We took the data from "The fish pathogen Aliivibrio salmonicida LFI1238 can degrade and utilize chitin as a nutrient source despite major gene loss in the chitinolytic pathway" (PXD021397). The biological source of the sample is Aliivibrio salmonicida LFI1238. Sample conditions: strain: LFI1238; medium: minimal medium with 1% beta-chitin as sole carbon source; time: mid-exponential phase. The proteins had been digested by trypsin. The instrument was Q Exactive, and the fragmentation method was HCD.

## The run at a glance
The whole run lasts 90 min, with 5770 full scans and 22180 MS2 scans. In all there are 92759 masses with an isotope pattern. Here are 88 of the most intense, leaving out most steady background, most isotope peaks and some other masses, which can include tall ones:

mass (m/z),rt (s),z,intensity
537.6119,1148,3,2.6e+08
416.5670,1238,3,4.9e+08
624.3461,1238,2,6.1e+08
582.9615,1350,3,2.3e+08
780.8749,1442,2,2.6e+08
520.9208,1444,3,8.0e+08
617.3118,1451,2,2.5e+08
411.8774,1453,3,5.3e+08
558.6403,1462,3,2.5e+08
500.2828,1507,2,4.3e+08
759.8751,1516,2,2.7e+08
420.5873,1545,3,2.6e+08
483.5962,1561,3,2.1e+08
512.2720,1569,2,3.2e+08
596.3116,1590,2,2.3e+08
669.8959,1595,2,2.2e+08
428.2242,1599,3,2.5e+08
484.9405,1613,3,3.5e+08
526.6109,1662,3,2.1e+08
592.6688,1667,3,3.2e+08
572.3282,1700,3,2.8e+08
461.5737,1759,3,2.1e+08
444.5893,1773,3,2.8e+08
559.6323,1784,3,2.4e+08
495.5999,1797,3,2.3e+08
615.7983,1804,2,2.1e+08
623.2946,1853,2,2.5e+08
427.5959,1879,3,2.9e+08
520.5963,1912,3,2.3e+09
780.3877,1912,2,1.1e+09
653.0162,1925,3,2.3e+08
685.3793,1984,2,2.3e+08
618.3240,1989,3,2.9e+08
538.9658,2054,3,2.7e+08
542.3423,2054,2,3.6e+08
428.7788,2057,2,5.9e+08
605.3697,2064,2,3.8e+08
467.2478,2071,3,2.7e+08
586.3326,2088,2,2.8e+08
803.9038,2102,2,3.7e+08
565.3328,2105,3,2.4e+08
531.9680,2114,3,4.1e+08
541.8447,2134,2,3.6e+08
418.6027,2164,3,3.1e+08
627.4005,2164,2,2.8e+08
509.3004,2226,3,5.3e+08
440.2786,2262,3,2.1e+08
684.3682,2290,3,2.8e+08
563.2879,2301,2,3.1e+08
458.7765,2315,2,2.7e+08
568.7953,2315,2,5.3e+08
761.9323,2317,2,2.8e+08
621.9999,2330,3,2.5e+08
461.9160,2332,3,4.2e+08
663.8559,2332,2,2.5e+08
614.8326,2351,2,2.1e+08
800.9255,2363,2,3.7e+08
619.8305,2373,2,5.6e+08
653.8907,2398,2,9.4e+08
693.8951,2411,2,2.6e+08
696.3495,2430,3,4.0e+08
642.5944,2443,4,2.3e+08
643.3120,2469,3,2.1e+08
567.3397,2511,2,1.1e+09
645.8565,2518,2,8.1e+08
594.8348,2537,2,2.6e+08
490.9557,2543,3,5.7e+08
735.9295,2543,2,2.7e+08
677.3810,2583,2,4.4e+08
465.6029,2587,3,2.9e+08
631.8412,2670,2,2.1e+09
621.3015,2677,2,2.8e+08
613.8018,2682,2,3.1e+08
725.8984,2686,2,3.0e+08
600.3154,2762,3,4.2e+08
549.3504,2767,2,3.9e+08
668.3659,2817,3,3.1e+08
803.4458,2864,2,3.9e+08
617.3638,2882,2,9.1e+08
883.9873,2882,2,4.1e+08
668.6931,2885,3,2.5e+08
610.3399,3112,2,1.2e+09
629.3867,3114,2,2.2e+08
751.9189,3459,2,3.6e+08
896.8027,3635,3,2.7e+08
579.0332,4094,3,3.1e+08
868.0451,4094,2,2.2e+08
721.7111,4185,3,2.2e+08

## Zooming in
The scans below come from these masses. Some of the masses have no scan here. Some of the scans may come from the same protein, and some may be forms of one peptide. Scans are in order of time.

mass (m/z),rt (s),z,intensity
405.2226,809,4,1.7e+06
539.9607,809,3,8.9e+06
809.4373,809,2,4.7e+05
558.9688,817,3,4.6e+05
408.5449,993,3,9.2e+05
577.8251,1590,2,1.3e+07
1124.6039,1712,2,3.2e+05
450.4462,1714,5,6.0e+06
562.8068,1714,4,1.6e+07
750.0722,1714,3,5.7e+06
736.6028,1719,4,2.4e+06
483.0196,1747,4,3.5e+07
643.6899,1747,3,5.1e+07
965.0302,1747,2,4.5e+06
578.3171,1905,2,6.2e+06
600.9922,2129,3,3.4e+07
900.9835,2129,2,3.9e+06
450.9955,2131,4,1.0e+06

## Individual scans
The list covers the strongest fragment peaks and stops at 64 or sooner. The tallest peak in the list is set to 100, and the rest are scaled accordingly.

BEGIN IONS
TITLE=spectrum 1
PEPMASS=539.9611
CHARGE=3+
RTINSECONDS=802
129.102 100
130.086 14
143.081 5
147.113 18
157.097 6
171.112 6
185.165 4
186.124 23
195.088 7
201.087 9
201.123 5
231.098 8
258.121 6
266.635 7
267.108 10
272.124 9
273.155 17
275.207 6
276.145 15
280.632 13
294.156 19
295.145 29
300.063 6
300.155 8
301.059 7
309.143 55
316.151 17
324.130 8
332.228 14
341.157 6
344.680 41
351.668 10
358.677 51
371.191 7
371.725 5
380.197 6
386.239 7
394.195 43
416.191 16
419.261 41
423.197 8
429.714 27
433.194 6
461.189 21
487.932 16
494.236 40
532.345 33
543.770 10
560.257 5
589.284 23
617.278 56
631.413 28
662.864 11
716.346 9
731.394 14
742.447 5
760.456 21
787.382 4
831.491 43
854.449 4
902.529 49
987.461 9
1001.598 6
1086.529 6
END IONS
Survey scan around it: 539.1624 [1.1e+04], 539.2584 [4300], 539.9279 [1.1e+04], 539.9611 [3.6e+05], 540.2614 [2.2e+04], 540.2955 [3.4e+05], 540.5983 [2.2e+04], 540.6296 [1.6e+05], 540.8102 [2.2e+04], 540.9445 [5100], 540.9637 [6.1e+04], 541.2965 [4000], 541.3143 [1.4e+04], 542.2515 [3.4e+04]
Marked peaks: {"129.102": "a2", "617.278": "b6", "309.143": "b6++", "358.677": "b7++", "902.529": "y9", "394.195": "b8++", "831.491": "y8", "419.261": "y4", "494.236": "b10++", "532.345": "y5", "631.413": "y6", "429.714": "b9++", "186.124": "GK internal", "589.284": "a6", "760.456": "y7", "461.189": "HEGH internal", "294.156": "b3", "147.113": "y1", "273.155": "SGK internal", "487.932": "y14+++", "276.145": "b3-H2O", "130.086": "y1-NH3", "731.394": "y14++", "332.228": "y3", "662.864": "y13++", "543.770": "b11++", "267.108": "HE internal", "716.346": "b7", "201.087": "AE internal", "272.124": "AAE internal", "987.461": "b10", "423.197": "b4", "324.130": "HEG internal", "300.155": "AEV internal", "195.088": "GH internal", "386.239": "ISGK internal", "371.191": "VAAE internal", "1001.598": "y10", "275.207": "y2", "171.112": "VA internal", "1086.529": "b11", "157.097": "b2", "201.123": "IS internal", "742.447": "y7-H2O", "371.725": "y7-H2O++", "143.081": "AA internal", "787.382": "b8"}
Matches:
- GVHEGHVAAEVISGKK: secure

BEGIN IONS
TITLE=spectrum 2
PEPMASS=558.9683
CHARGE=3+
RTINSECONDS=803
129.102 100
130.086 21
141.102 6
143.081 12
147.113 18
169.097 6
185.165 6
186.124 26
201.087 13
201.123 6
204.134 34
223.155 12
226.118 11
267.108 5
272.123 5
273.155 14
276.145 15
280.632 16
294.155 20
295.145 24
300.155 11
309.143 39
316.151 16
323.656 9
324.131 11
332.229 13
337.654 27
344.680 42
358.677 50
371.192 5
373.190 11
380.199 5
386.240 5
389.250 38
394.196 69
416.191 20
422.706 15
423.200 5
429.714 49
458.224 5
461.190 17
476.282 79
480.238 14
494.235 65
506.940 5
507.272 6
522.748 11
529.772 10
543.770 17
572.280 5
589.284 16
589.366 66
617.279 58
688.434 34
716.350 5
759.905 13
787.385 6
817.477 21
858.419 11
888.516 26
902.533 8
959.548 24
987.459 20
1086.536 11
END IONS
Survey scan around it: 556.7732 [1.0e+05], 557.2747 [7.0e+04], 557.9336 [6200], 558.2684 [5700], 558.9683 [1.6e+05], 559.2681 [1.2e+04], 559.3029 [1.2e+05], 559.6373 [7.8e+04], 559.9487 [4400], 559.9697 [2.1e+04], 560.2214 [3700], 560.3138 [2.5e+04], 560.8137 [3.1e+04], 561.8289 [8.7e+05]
Against scan 1, the neutral mass is about 57.02 Da heavier. Recurring here: scan 1's b8, b8++, b9++, b10, b10++, b11, b11++ and y1. Moved by the same mass: that scan's y2 to 332.229, y3 to 389.250, y4 to 476.282, y5 to 589.366, y6 to 688.434.
Marked peaks: {"129.102": "a2", "476.282": "y4", "394.196": "b8++", "589.366": "y5", "494.235": "b10++", "617.279": "b6", "358.677": "b7++", "429.714": "b9++", "309.143": "b6++", "389.250": "y3", "688.434": "y6", "888.516": "y8", "959.548": "y9", "817.477": "y7", "130.086": "y1-NH3", "987.459": "b10", "294.155": "b3", "147.113": "y1", "461.190": "HEGH internal", "543.770": "b11++", "589.284": "a6", "276.145": "b3-H2O", "201.087": "AE internal", "332.229": "y2", "759.905": "y14++", "143.081": "AA internal", "858.419": "b9", "300.155": "AEV internal", "1086.536": "b11", "324.131": "HEG internal", "201.123": "IS internal", "787.385": "b8", "507.272": "y14+++ M+1", "371.192": "VAAE internal", "272.123": "AAE internal", "716.350": "b7", "506.940": "y14+++", "267.108": "HE internal", "423.200": "b4"}
Matches:
- GVHEGHVAAEVISGK[Carbamidomethyl]K: favoured

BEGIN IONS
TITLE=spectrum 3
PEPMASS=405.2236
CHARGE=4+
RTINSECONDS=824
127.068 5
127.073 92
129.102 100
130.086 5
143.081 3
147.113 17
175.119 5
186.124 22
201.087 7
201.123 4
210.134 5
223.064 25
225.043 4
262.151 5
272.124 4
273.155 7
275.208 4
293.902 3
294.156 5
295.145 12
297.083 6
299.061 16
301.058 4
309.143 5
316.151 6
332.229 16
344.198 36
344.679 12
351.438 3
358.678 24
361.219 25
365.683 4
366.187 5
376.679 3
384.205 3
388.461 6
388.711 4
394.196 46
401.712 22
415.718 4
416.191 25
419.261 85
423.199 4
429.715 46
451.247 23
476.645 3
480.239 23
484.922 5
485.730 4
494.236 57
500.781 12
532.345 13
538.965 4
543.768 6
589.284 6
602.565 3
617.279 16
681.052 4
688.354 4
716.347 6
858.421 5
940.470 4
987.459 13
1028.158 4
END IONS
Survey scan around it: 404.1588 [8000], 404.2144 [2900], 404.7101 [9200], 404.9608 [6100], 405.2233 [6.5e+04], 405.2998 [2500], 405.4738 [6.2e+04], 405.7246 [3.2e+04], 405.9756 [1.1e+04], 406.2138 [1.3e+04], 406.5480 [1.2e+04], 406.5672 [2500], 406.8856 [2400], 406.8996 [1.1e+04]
The same neutral mass as scan 1, at another charge and at about the same time. Recurring here: that scan's b10, b10++, b11++, y1, y2, y3, y4 and y5.
Marked peaks: {"129.102": "a2", "419.261": "y4", "494.236": "b10++", "394.196": "b8++", "429.715": "b9++", "358.678": "b7++", "186.124": "GK internal", "147.113": "y1", "617.279": "b6", "332.229": "y3", "987.459": "b10", "532.345": "y5", "201.087": "AE internal", "273.155": "SGK internal", "543.768": "b11++", "589.284": "a6", "716.347": "b7", "858.421": "b9", "294.156": "b3", "309.143": "b6++", "130.086": "y1-NH3", "210.134": "y4++", "201.123": "IS internal", "275.208": "y2", "423.199": "b4", "688.354": "a7", "272.124": "AAE internal", "143.081": "AA internal"}
Matches:
- GVHEGHVAAEVISGKK: secure

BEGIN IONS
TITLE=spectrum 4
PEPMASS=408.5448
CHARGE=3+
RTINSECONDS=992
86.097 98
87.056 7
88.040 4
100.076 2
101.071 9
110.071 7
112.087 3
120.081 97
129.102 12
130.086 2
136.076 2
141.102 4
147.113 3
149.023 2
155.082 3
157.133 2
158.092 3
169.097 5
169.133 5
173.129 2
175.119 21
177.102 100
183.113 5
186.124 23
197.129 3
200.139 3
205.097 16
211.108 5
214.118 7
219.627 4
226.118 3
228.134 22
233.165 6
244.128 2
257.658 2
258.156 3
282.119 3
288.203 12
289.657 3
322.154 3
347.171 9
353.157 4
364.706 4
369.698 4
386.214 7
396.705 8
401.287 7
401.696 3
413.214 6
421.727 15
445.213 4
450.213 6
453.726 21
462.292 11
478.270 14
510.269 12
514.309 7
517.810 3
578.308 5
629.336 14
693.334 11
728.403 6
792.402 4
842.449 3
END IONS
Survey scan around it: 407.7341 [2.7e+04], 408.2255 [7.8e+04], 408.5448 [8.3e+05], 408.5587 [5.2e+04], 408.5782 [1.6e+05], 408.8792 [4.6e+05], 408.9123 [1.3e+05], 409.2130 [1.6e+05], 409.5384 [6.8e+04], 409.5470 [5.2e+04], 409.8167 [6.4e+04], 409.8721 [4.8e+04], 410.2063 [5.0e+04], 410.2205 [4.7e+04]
Marked peaks: {"177.102": "a2", "86.097": "imm. L/I", "120.081": "imm. F", "186.124": "NV-CO internal", "228.134": "IN internal", "175.119": "y1", "453.726": "y7++", "205.097": "b2", "421.727": "y7-CH4SO++", "629.336": "y5-CH4SO", "478.270": "y8-CH4SO++", "510.269": "y8++", "693.334": "y5", "347.171": "y5++", "101.071": "imm. Q", "396.705": "y6++", "87.056": "imm. N", "214.118": "NV internal", "514.309": "y4-CH4SO", "386.214": "y3-CH4SO", "728.403": "y6-CH4SO", "450.213": "y3", "578.308": "y4", "445.213": "y7-NH3++", "88.040": "imm. D", "792.402": "y6", "364.706": "y6-CH4SO++", "158.092": "y1-NH3", "322.154": "y2", "289.657": "y4++", "258.156": "y2-CH4SO", "112.087": "imm. R-NH3", "200.139": "IN-CO internal", "842.449": "y7-CH4SO", "257.658": "y4-CH4SO++", "244.128": "DK internal"}
Matches:
- GFINVDKQM[Oxidation]R: secure

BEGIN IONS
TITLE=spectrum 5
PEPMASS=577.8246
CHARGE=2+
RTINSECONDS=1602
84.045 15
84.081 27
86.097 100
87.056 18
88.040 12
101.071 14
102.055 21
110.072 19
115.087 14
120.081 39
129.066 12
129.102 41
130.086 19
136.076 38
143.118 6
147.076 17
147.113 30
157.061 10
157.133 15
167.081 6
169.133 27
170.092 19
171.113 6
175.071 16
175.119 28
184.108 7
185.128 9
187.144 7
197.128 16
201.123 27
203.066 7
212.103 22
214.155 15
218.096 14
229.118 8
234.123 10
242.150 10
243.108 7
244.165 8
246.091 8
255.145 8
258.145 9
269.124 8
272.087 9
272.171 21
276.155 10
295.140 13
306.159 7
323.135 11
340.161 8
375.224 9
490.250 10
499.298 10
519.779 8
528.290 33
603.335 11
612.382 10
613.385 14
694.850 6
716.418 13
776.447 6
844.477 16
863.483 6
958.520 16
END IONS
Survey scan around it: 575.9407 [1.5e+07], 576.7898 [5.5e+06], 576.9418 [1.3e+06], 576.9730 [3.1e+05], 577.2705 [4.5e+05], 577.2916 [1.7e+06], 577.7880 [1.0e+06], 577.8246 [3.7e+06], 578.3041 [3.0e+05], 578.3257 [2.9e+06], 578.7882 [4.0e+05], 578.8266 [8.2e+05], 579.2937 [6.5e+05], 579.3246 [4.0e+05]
Marked peaks: {"86.097": "imm. L/I", "129.102": "y1-H2O", "528.290": "y10++", "147.113": "y1", "84.081": "imm. K-NH3", "169.133": "a2", "102.055": "imm. E", "130.086": "y1-NH3", "87.056": "imm. N", "844.477": "y8", "958.520": "y9", "197.128": "b2", "84.045": "imm. E-H2O", "716.418": "y6", "88.040": "imm. D", "603.335": "y5", "276.155": "y2", "490.250": "y4", "242.150": "GAL internal", "258.145": "y2-H2O", "375.224": "y3", "340.161": "PNGA internal", "519.779": "y10-NH3++", "269.124": "PNG internal", "243.108": "NGA internal"}
Matches:
- VPNGALLDVEK: secure

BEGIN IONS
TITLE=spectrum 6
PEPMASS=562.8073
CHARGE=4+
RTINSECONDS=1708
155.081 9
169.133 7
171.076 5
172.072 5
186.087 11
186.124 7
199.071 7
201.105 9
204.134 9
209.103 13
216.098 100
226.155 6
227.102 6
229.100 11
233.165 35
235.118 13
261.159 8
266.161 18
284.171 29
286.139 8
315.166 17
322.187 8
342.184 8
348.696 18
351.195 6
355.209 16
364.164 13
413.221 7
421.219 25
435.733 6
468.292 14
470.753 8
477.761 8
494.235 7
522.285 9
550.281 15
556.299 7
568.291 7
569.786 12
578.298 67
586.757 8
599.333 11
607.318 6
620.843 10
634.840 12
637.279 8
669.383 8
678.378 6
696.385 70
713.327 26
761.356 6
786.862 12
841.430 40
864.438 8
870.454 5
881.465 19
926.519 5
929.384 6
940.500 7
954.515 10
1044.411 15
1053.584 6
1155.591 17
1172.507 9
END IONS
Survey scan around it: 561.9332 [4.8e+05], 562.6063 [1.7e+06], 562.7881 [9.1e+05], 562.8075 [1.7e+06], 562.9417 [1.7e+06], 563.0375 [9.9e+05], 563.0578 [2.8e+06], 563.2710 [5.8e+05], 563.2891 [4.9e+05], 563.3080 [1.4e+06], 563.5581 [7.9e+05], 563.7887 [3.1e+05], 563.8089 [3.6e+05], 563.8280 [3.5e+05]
Marked peaks: {"216.098": "b2", "696.385": "y6", "578.298": "b11++", "284.171": "y2", "881.465": "y8", "348.696": "y6++", "266.161": "y2-H2O", "1155.591": "b11", "315.166": "b3", "355.209": "y3", "550.281": "PMLAH internal", "468.292": "y4", "209.103": "HA internal", "235.118": "PH internal", "634.840": "b12++", "569.786": "b11-NH3++", "186.087": "GQ internal", "229.100": "PM internal", "599.333": "y5", "201.105": "PM-CO internal", "322.187": "IHA internal", "342.184": "PML internal", "864.438": "y8-NH3", "669.383": "PHIHAI internal", "286.139": "IGD internal", "556.299": "PHIHA internal", "413.221": "PMLA internal", "199.071": "b2-NH3", "435.733": "b8++", "678.378": "y19+++", "870.454": "b8"}
Matches:
- TNVPHIHAIGDIVGQPMLAHK: secure

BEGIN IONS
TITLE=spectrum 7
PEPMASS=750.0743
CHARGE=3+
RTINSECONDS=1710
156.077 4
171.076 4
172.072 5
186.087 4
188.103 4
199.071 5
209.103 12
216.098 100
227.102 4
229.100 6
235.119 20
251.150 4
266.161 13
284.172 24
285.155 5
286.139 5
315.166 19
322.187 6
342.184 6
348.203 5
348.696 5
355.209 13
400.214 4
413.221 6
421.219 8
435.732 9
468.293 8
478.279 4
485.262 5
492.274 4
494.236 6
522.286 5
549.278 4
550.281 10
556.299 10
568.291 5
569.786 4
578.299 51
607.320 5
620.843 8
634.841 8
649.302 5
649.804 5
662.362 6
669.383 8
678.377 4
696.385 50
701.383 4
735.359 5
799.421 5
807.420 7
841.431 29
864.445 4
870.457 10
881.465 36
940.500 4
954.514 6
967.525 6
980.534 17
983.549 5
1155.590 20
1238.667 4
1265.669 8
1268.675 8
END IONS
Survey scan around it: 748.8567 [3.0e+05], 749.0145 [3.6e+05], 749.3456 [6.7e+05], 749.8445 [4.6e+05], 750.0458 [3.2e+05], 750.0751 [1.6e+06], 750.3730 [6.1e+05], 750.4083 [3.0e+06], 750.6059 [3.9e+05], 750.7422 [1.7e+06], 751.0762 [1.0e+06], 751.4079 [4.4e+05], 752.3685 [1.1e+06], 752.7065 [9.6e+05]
Same neutral mass as scan 6, at another charge and at about the same time. Shared peaks include that scan's b12++, y2, y3, y4, y6, y6++, y8 and y19+++.
Marked peaks: {"216.098": "b2", "578.299": "b11++", "696.385": "y6", "881.465": "y8", "284.172": "y2", "1155.590": "b11", "235.119": "PH internal", "315.166": "b3", "980.534": "y9", "266.161": "y2-H2O", "355.209": "y3", "209.103": "HA internal", "550.281": "PMLAH internal", "556.299": "PHIHA internal", "870.457": "b8", "435.732": "b8++", "669.383": "PHIHAI internal", "1265.669": "y12", "468.293": "y4", "1268.675": "b12", "634.841": "b12++", "807.420": "y7-NH3", "342.184": "PML internal", "662.362": "b6", "229.100": "PM internal", "967.525": "y18++", "322.187": "IHA internal", "413.221": "PMLA internal", "983.549": "b9", "485.262": "PHIH internal", "348.696": "y6++", "286.139": "IGD internal", "348.203": "PHI internal", "799.421": "b7", "285.155": "VGQ internal", "199.071": "b2-NH3", "549.278": "b5", "569.786": "b11-NH3++", "492.274": "b9++", "186.087": "GQ internal", "400.214": "b7++", "251.150": "HI internal", "678.377": "y19+++", "188.103": "a2", "864.445": "y8-NH3"}
Matches:
- TNVPHIHAIGDIVGQPMLAHK: secure

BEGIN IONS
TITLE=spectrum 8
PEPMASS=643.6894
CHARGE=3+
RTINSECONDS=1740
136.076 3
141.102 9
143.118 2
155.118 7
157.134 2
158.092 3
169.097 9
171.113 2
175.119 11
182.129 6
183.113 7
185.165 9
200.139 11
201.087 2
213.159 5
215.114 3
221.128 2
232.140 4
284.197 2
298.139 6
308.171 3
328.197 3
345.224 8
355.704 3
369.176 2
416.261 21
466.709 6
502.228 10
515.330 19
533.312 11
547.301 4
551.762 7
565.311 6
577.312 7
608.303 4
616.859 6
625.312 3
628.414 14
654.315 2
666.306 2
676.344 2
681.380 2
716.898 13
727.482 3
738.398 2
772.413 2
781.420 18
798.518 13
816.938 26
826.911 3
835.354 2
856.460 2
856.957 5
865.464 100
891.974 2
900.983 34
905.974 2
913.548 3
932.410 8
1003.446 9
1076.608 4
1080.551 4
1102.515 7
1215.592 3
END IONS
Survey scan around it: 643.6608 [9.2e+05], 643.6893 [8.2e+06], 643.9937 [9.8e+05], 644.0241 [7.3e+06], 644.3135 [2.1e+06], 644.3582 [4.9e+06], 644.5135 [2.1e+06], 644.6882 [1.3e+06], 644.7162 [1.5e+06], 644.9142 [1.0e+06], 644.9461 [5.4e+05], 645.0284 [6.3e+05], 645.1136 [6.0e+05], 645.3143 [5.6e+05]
Marked peaks: {"865.464": "y16++", "900.983": "y17++", "816.938": "y15++", "416.261": "y4", "515.330": "y5", "781.420": "y14++", "628.414": "y6", "716.898": "y13++", "798.518": "y8", "175.119": "y1", "200.139": "b2", "141.102": "AP-CO internal", "169.097": "AP internal", "185.165": "VL-CO internal", "345.224": "y3", "577.312": "y16+++", "183.113": "b2-NH3", "298.139": "PAE internal", "616.859": "y11++", "182.129": "b2-H2O", "213.159": "VL internal", "856.957": "y16-NH3++", "232.140": "y2", "1076.608": "y10", "215.114": "y2-NH3", "727.482": "y7", "158.092": "y1-NH3", "136.076": "imm. Y", "328.197": "y3-NH3", "913.548": "y9", "369.176": "APAE internal", "681.380": "y12++", "143.118": "AV-CO internal", "772.413": "y14-H2O++", "891.974": "y17-H2O++", "284.197": "AVL internal", "856.460": "y16-H2O++", "201.087": "AE internal", "171.113": "AV internal"}
Matches:
- KAPAEAERYDAVLVAIGR: secure

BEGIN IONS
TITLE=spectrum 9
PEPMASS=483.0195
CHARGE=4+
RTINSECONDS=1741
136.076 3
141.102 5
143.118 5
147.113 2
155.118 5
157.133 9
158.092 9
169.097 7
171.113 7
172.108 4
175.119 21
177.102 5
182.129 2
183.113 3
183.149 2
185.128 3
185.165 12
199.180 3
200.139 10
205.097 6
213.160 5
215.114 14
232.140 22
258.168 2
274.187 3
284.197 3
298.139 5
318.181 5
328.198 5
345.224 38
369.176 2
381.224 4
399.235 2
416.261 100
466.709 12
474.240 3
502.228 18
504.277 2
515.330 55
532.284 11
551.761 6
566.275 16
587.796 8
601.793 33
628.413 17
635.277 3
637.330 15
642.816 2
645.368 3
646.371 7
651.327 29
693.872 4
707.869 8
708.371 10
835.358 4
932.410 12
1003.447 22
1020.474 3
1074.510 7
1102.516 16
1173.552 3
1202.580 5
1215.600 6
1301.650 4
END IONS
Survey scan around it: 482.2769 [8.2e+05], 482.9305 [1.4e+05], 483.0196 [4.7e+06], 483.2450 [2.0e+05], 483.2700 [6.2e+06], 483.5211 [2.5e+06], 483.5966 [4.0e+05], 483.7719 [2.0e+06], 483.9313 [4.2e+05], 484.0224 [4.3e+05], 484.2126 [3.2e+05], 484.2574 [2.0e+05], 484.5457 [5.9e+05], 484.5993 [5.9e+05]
Same neutral mass as scan 8, at another charge and at about the same time. Recurring here: that scan's b2, y1, y2, y3, y4, y5 and y6.
Marked peaks: {"416.261": "y4", "515.330": "y5", "345.224": "y3", "601.793": "b11++", "651.327": "b12++", "232.140": "y2", "175.119": "y1", "628.413": "y6", "566.275": "b10++", "215.114": "y2-NH3", "185.165": "VL-CO internal", "708.371": "b13++ M+1", "200.139": "b2", "158.092": "y1-NH3", "157.133": "AI-CO internal", "707.869": "b13++", "169.097": "AP internal", "171.113": "AV internal", "1202.580": "b11", "213.160": "VL internal", "328.198": "y3-NH3", "141.102": "AP-CO internal", "298.139": "PAE internal", "143.118": "AV-CO internal", "1301.650": "b12", "183.113": "b2-NH3", "185.128": "AI internal", "136.076": "imm. Y", "284.197": "AVL internal", "399.235": "y4-NH3", "258.168": "y5++", "369.176": "APAE internal", "182.129": "b2-H2O", "642.816": "b12-NH3++"}
Matches:
- KAPAEAERYDAVLVAIGR: secure

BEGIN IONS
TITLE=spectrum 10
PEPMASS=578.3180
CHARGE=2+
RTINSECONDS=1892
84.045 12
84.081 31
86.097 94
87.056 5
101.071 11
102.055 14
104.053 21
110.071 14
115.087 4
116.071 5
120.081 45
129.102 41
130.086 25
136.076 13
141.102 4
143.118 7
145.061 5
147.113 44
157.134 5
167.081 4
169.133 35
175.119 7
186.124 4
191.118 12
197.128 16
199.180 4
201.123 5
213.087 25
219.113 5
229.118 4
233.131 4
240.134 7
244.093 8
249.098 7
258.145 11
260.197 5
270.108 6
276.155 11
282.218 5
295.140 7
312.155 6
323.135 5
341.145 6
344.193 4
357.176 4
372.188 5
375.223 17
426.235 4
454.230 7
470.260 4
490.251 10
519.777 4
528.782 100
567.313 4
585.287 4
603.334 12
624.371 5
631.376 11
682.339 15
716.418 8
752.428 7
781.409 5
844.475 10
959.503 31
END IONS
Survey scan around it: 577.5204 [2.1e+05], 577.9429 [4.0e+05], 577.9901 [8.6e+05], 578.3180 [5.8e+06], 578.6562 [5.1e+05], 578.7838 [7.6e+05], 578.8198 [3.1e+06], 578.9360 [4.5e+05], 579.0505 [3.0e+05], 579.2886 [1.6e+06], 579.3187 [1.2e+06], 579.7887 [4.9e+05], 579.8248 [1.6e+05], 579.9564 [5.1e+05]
Compared with scan 5, this peptide measures about 0.99 Da heavier. Shared peaks include that scan's b2, y1, y2, y3, y4, y5, y6 and y8. Shifted by that mass, divided by the ion's charge: scan 5's y9 to 959.503, y10++ to 528.782.
Marked peaks: {"528.782": "y10++", "86.097": "imm. L/I", "147.113": "y1", "129.102": "y1-H2O", "169.133": "a2", "84.081": "imm. K-NH3", "959.503": "y9", "130.086": "y1-NH3", "213.087": "PN[Deamidated] internal", "375.223": "y3", "197.128": "b2", "102.055": "imm. E", "603.334": "y5", "84.045": "imm. E-H2O", "276.155": "y2", "258.145": "y2-H2O", "844.475": "y8", "490.251": "y4", "716.418": "y6", "244.093": "N[Deamidated]GA internal", "454.230": "PN[Deamidated]GAL internal", "270.108": "PN[Deamidated]G internal", "312.155": "b3", "341.145": "PN[Deamidated]GA internal", "201.123": "LD-CO internal", "781.409": "b8", "567.313": "PN[Deamidated]GALL internal", "519.777": "y10-H2O++", "357.176": "N[Deamidated]GAL internal", "229.118": "LD internal"}
Matches:
- VPN[Deamidated]GALLDVEK: secure

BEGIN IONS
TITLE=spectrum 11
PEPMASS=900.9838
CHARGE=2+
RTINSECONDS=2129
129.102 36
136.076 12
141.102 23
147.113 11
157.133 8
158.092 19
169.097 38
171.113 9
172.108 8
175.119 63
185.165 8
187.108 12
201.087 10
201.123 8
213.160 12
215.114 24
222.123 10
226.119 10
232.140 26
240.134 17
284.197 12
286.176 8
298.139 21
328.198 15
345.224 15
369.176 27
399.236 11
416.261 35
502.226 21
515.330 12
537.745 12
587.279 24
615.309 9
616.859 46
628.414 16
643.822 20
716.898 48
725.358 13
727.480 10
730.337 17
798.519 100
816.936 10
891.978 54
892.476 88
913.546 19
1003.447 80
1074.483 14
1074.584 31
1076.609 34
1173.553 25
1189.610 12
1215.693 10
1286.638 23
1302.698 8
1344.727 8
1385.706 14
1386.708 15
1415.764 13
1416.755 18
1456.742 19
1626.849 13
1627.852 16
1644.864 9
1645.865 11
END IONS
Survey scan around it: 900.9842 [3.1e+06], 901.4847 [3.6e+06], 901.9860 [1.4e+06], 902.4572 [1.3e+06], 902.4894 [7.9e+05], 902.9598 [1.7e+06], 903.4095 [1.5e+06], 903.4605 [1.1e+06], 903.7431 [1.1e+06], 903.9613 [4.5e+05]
Against scan 8, the neutral mass is about 128.09 Da lighter. Shared peaks include that scan's y6, y7, y8, y9, y10, y11++, y13++ and y15++.
Marked peaks: {"798.519": "y8", "892.476": "precursor-NH3++", "1003.447": "b9", "175.119": "y1", "891.978": "precursor-H2O++", "716.898": "y13++", "616.859": "y11++", "169.097": "b2", "416.261": "y4", "1076.609": "y10", "369.176": "b4", "232.140": "y2", "1173.553": "b11", "587.279": "b11++", "215.114": "y2-NH3", "1286.638": "b12", "141.102": "a2", "502.226": "b9++", "298.139": "PAE internal", "643.822": "b12++", "913.546": "y9", "158.092": "y1-NH3", "1456.742": "b14", "240.134": "b3", "1627.852": "b16 M+1", "628.414": "y6", "345.224": "y3", "328.198": "y3-NH3", "1386.708": "b13 M+1", "1074.483": "b10", "1385.706": "b13", "1415.764": "y13-NH3", "725.358": "b7", "1626.849": "b16", "284.197": "AVL internal", "515.330": "y5", "136.076": "imm. Y", "213.160": "VL internal", "537.745": "b10++", "399.236": "y4-NH3", "727.480": "y7", "816.936": "y15++", "222.123": "b3-H2O", "201.087": "AE internal", "1215.693": "y11-NH3", "171.113": "AV internal", "1344.727": "y12-NH3", "185.165": "VL-CO internal"}
Matches:
- APAEAERYDAVLVAIGR: secure

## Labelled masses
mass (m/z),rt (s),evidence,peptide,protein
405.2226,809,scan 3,GVHEGHVAAEVISGKK,lpdA
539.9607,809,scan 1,GVHEGHVAAEVISGKK,lpdA
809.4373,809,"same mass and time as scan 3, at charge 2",GVHEGHVAAEVISGKK,lpdA
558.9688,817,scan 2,GVHEGHVAAEVISGK[Carbamidomethyl]K (uncertain),"lpdA, if the peptide is right"
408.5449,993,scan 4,GFINVDKQM[Oxidation]R,lpdA
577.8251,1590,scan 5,VPNGALLDVEK,lpdA
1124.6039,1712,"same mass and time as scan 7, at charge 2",TNVPHIHAIGDIVGQPMLAHK,lpdA
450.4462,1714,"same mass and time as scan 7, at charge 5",TNVPHIHAIGDIVGQPMLAHK,lpdA
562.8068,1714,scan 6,TNVPHIHAIGDIVGQPMLAHK,lpdA
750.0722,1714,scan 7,TNVPHIHAIGDIVGQPMLAHK,lpdA
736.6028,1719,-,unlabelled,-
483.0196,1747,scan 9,KAPAEAERYDAVLVAIGR,lpdA
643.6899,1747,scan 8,KAPAEAERYDAVLVAIGR,lpdA
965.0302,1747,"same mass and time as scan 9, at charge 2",KAPAEAERYDAVLVAIGR,lpdA
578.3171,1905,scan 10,VPN[Deamidated]GALLDVEK,lpdA
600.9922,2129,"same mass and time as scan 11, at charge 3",APAEAERYDAVLVAIGR,lpdA
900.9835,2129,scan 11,APAEAERYDAVLVAIGR,lpdA
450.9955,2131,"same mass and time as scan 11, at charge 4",APAEAERYDAVLVAIGR,lpdA

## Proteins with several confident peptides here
- Scans 1, 3, 4, 5, 6, 7, 8, 9, 10 and 11: 6 peptides of Dihydrolipoyl dehydrogenase (lpdA, B6ELF5). These scans cover residues 256-284 and 293-339 of its 475 residues. Scan 2 may belong here too.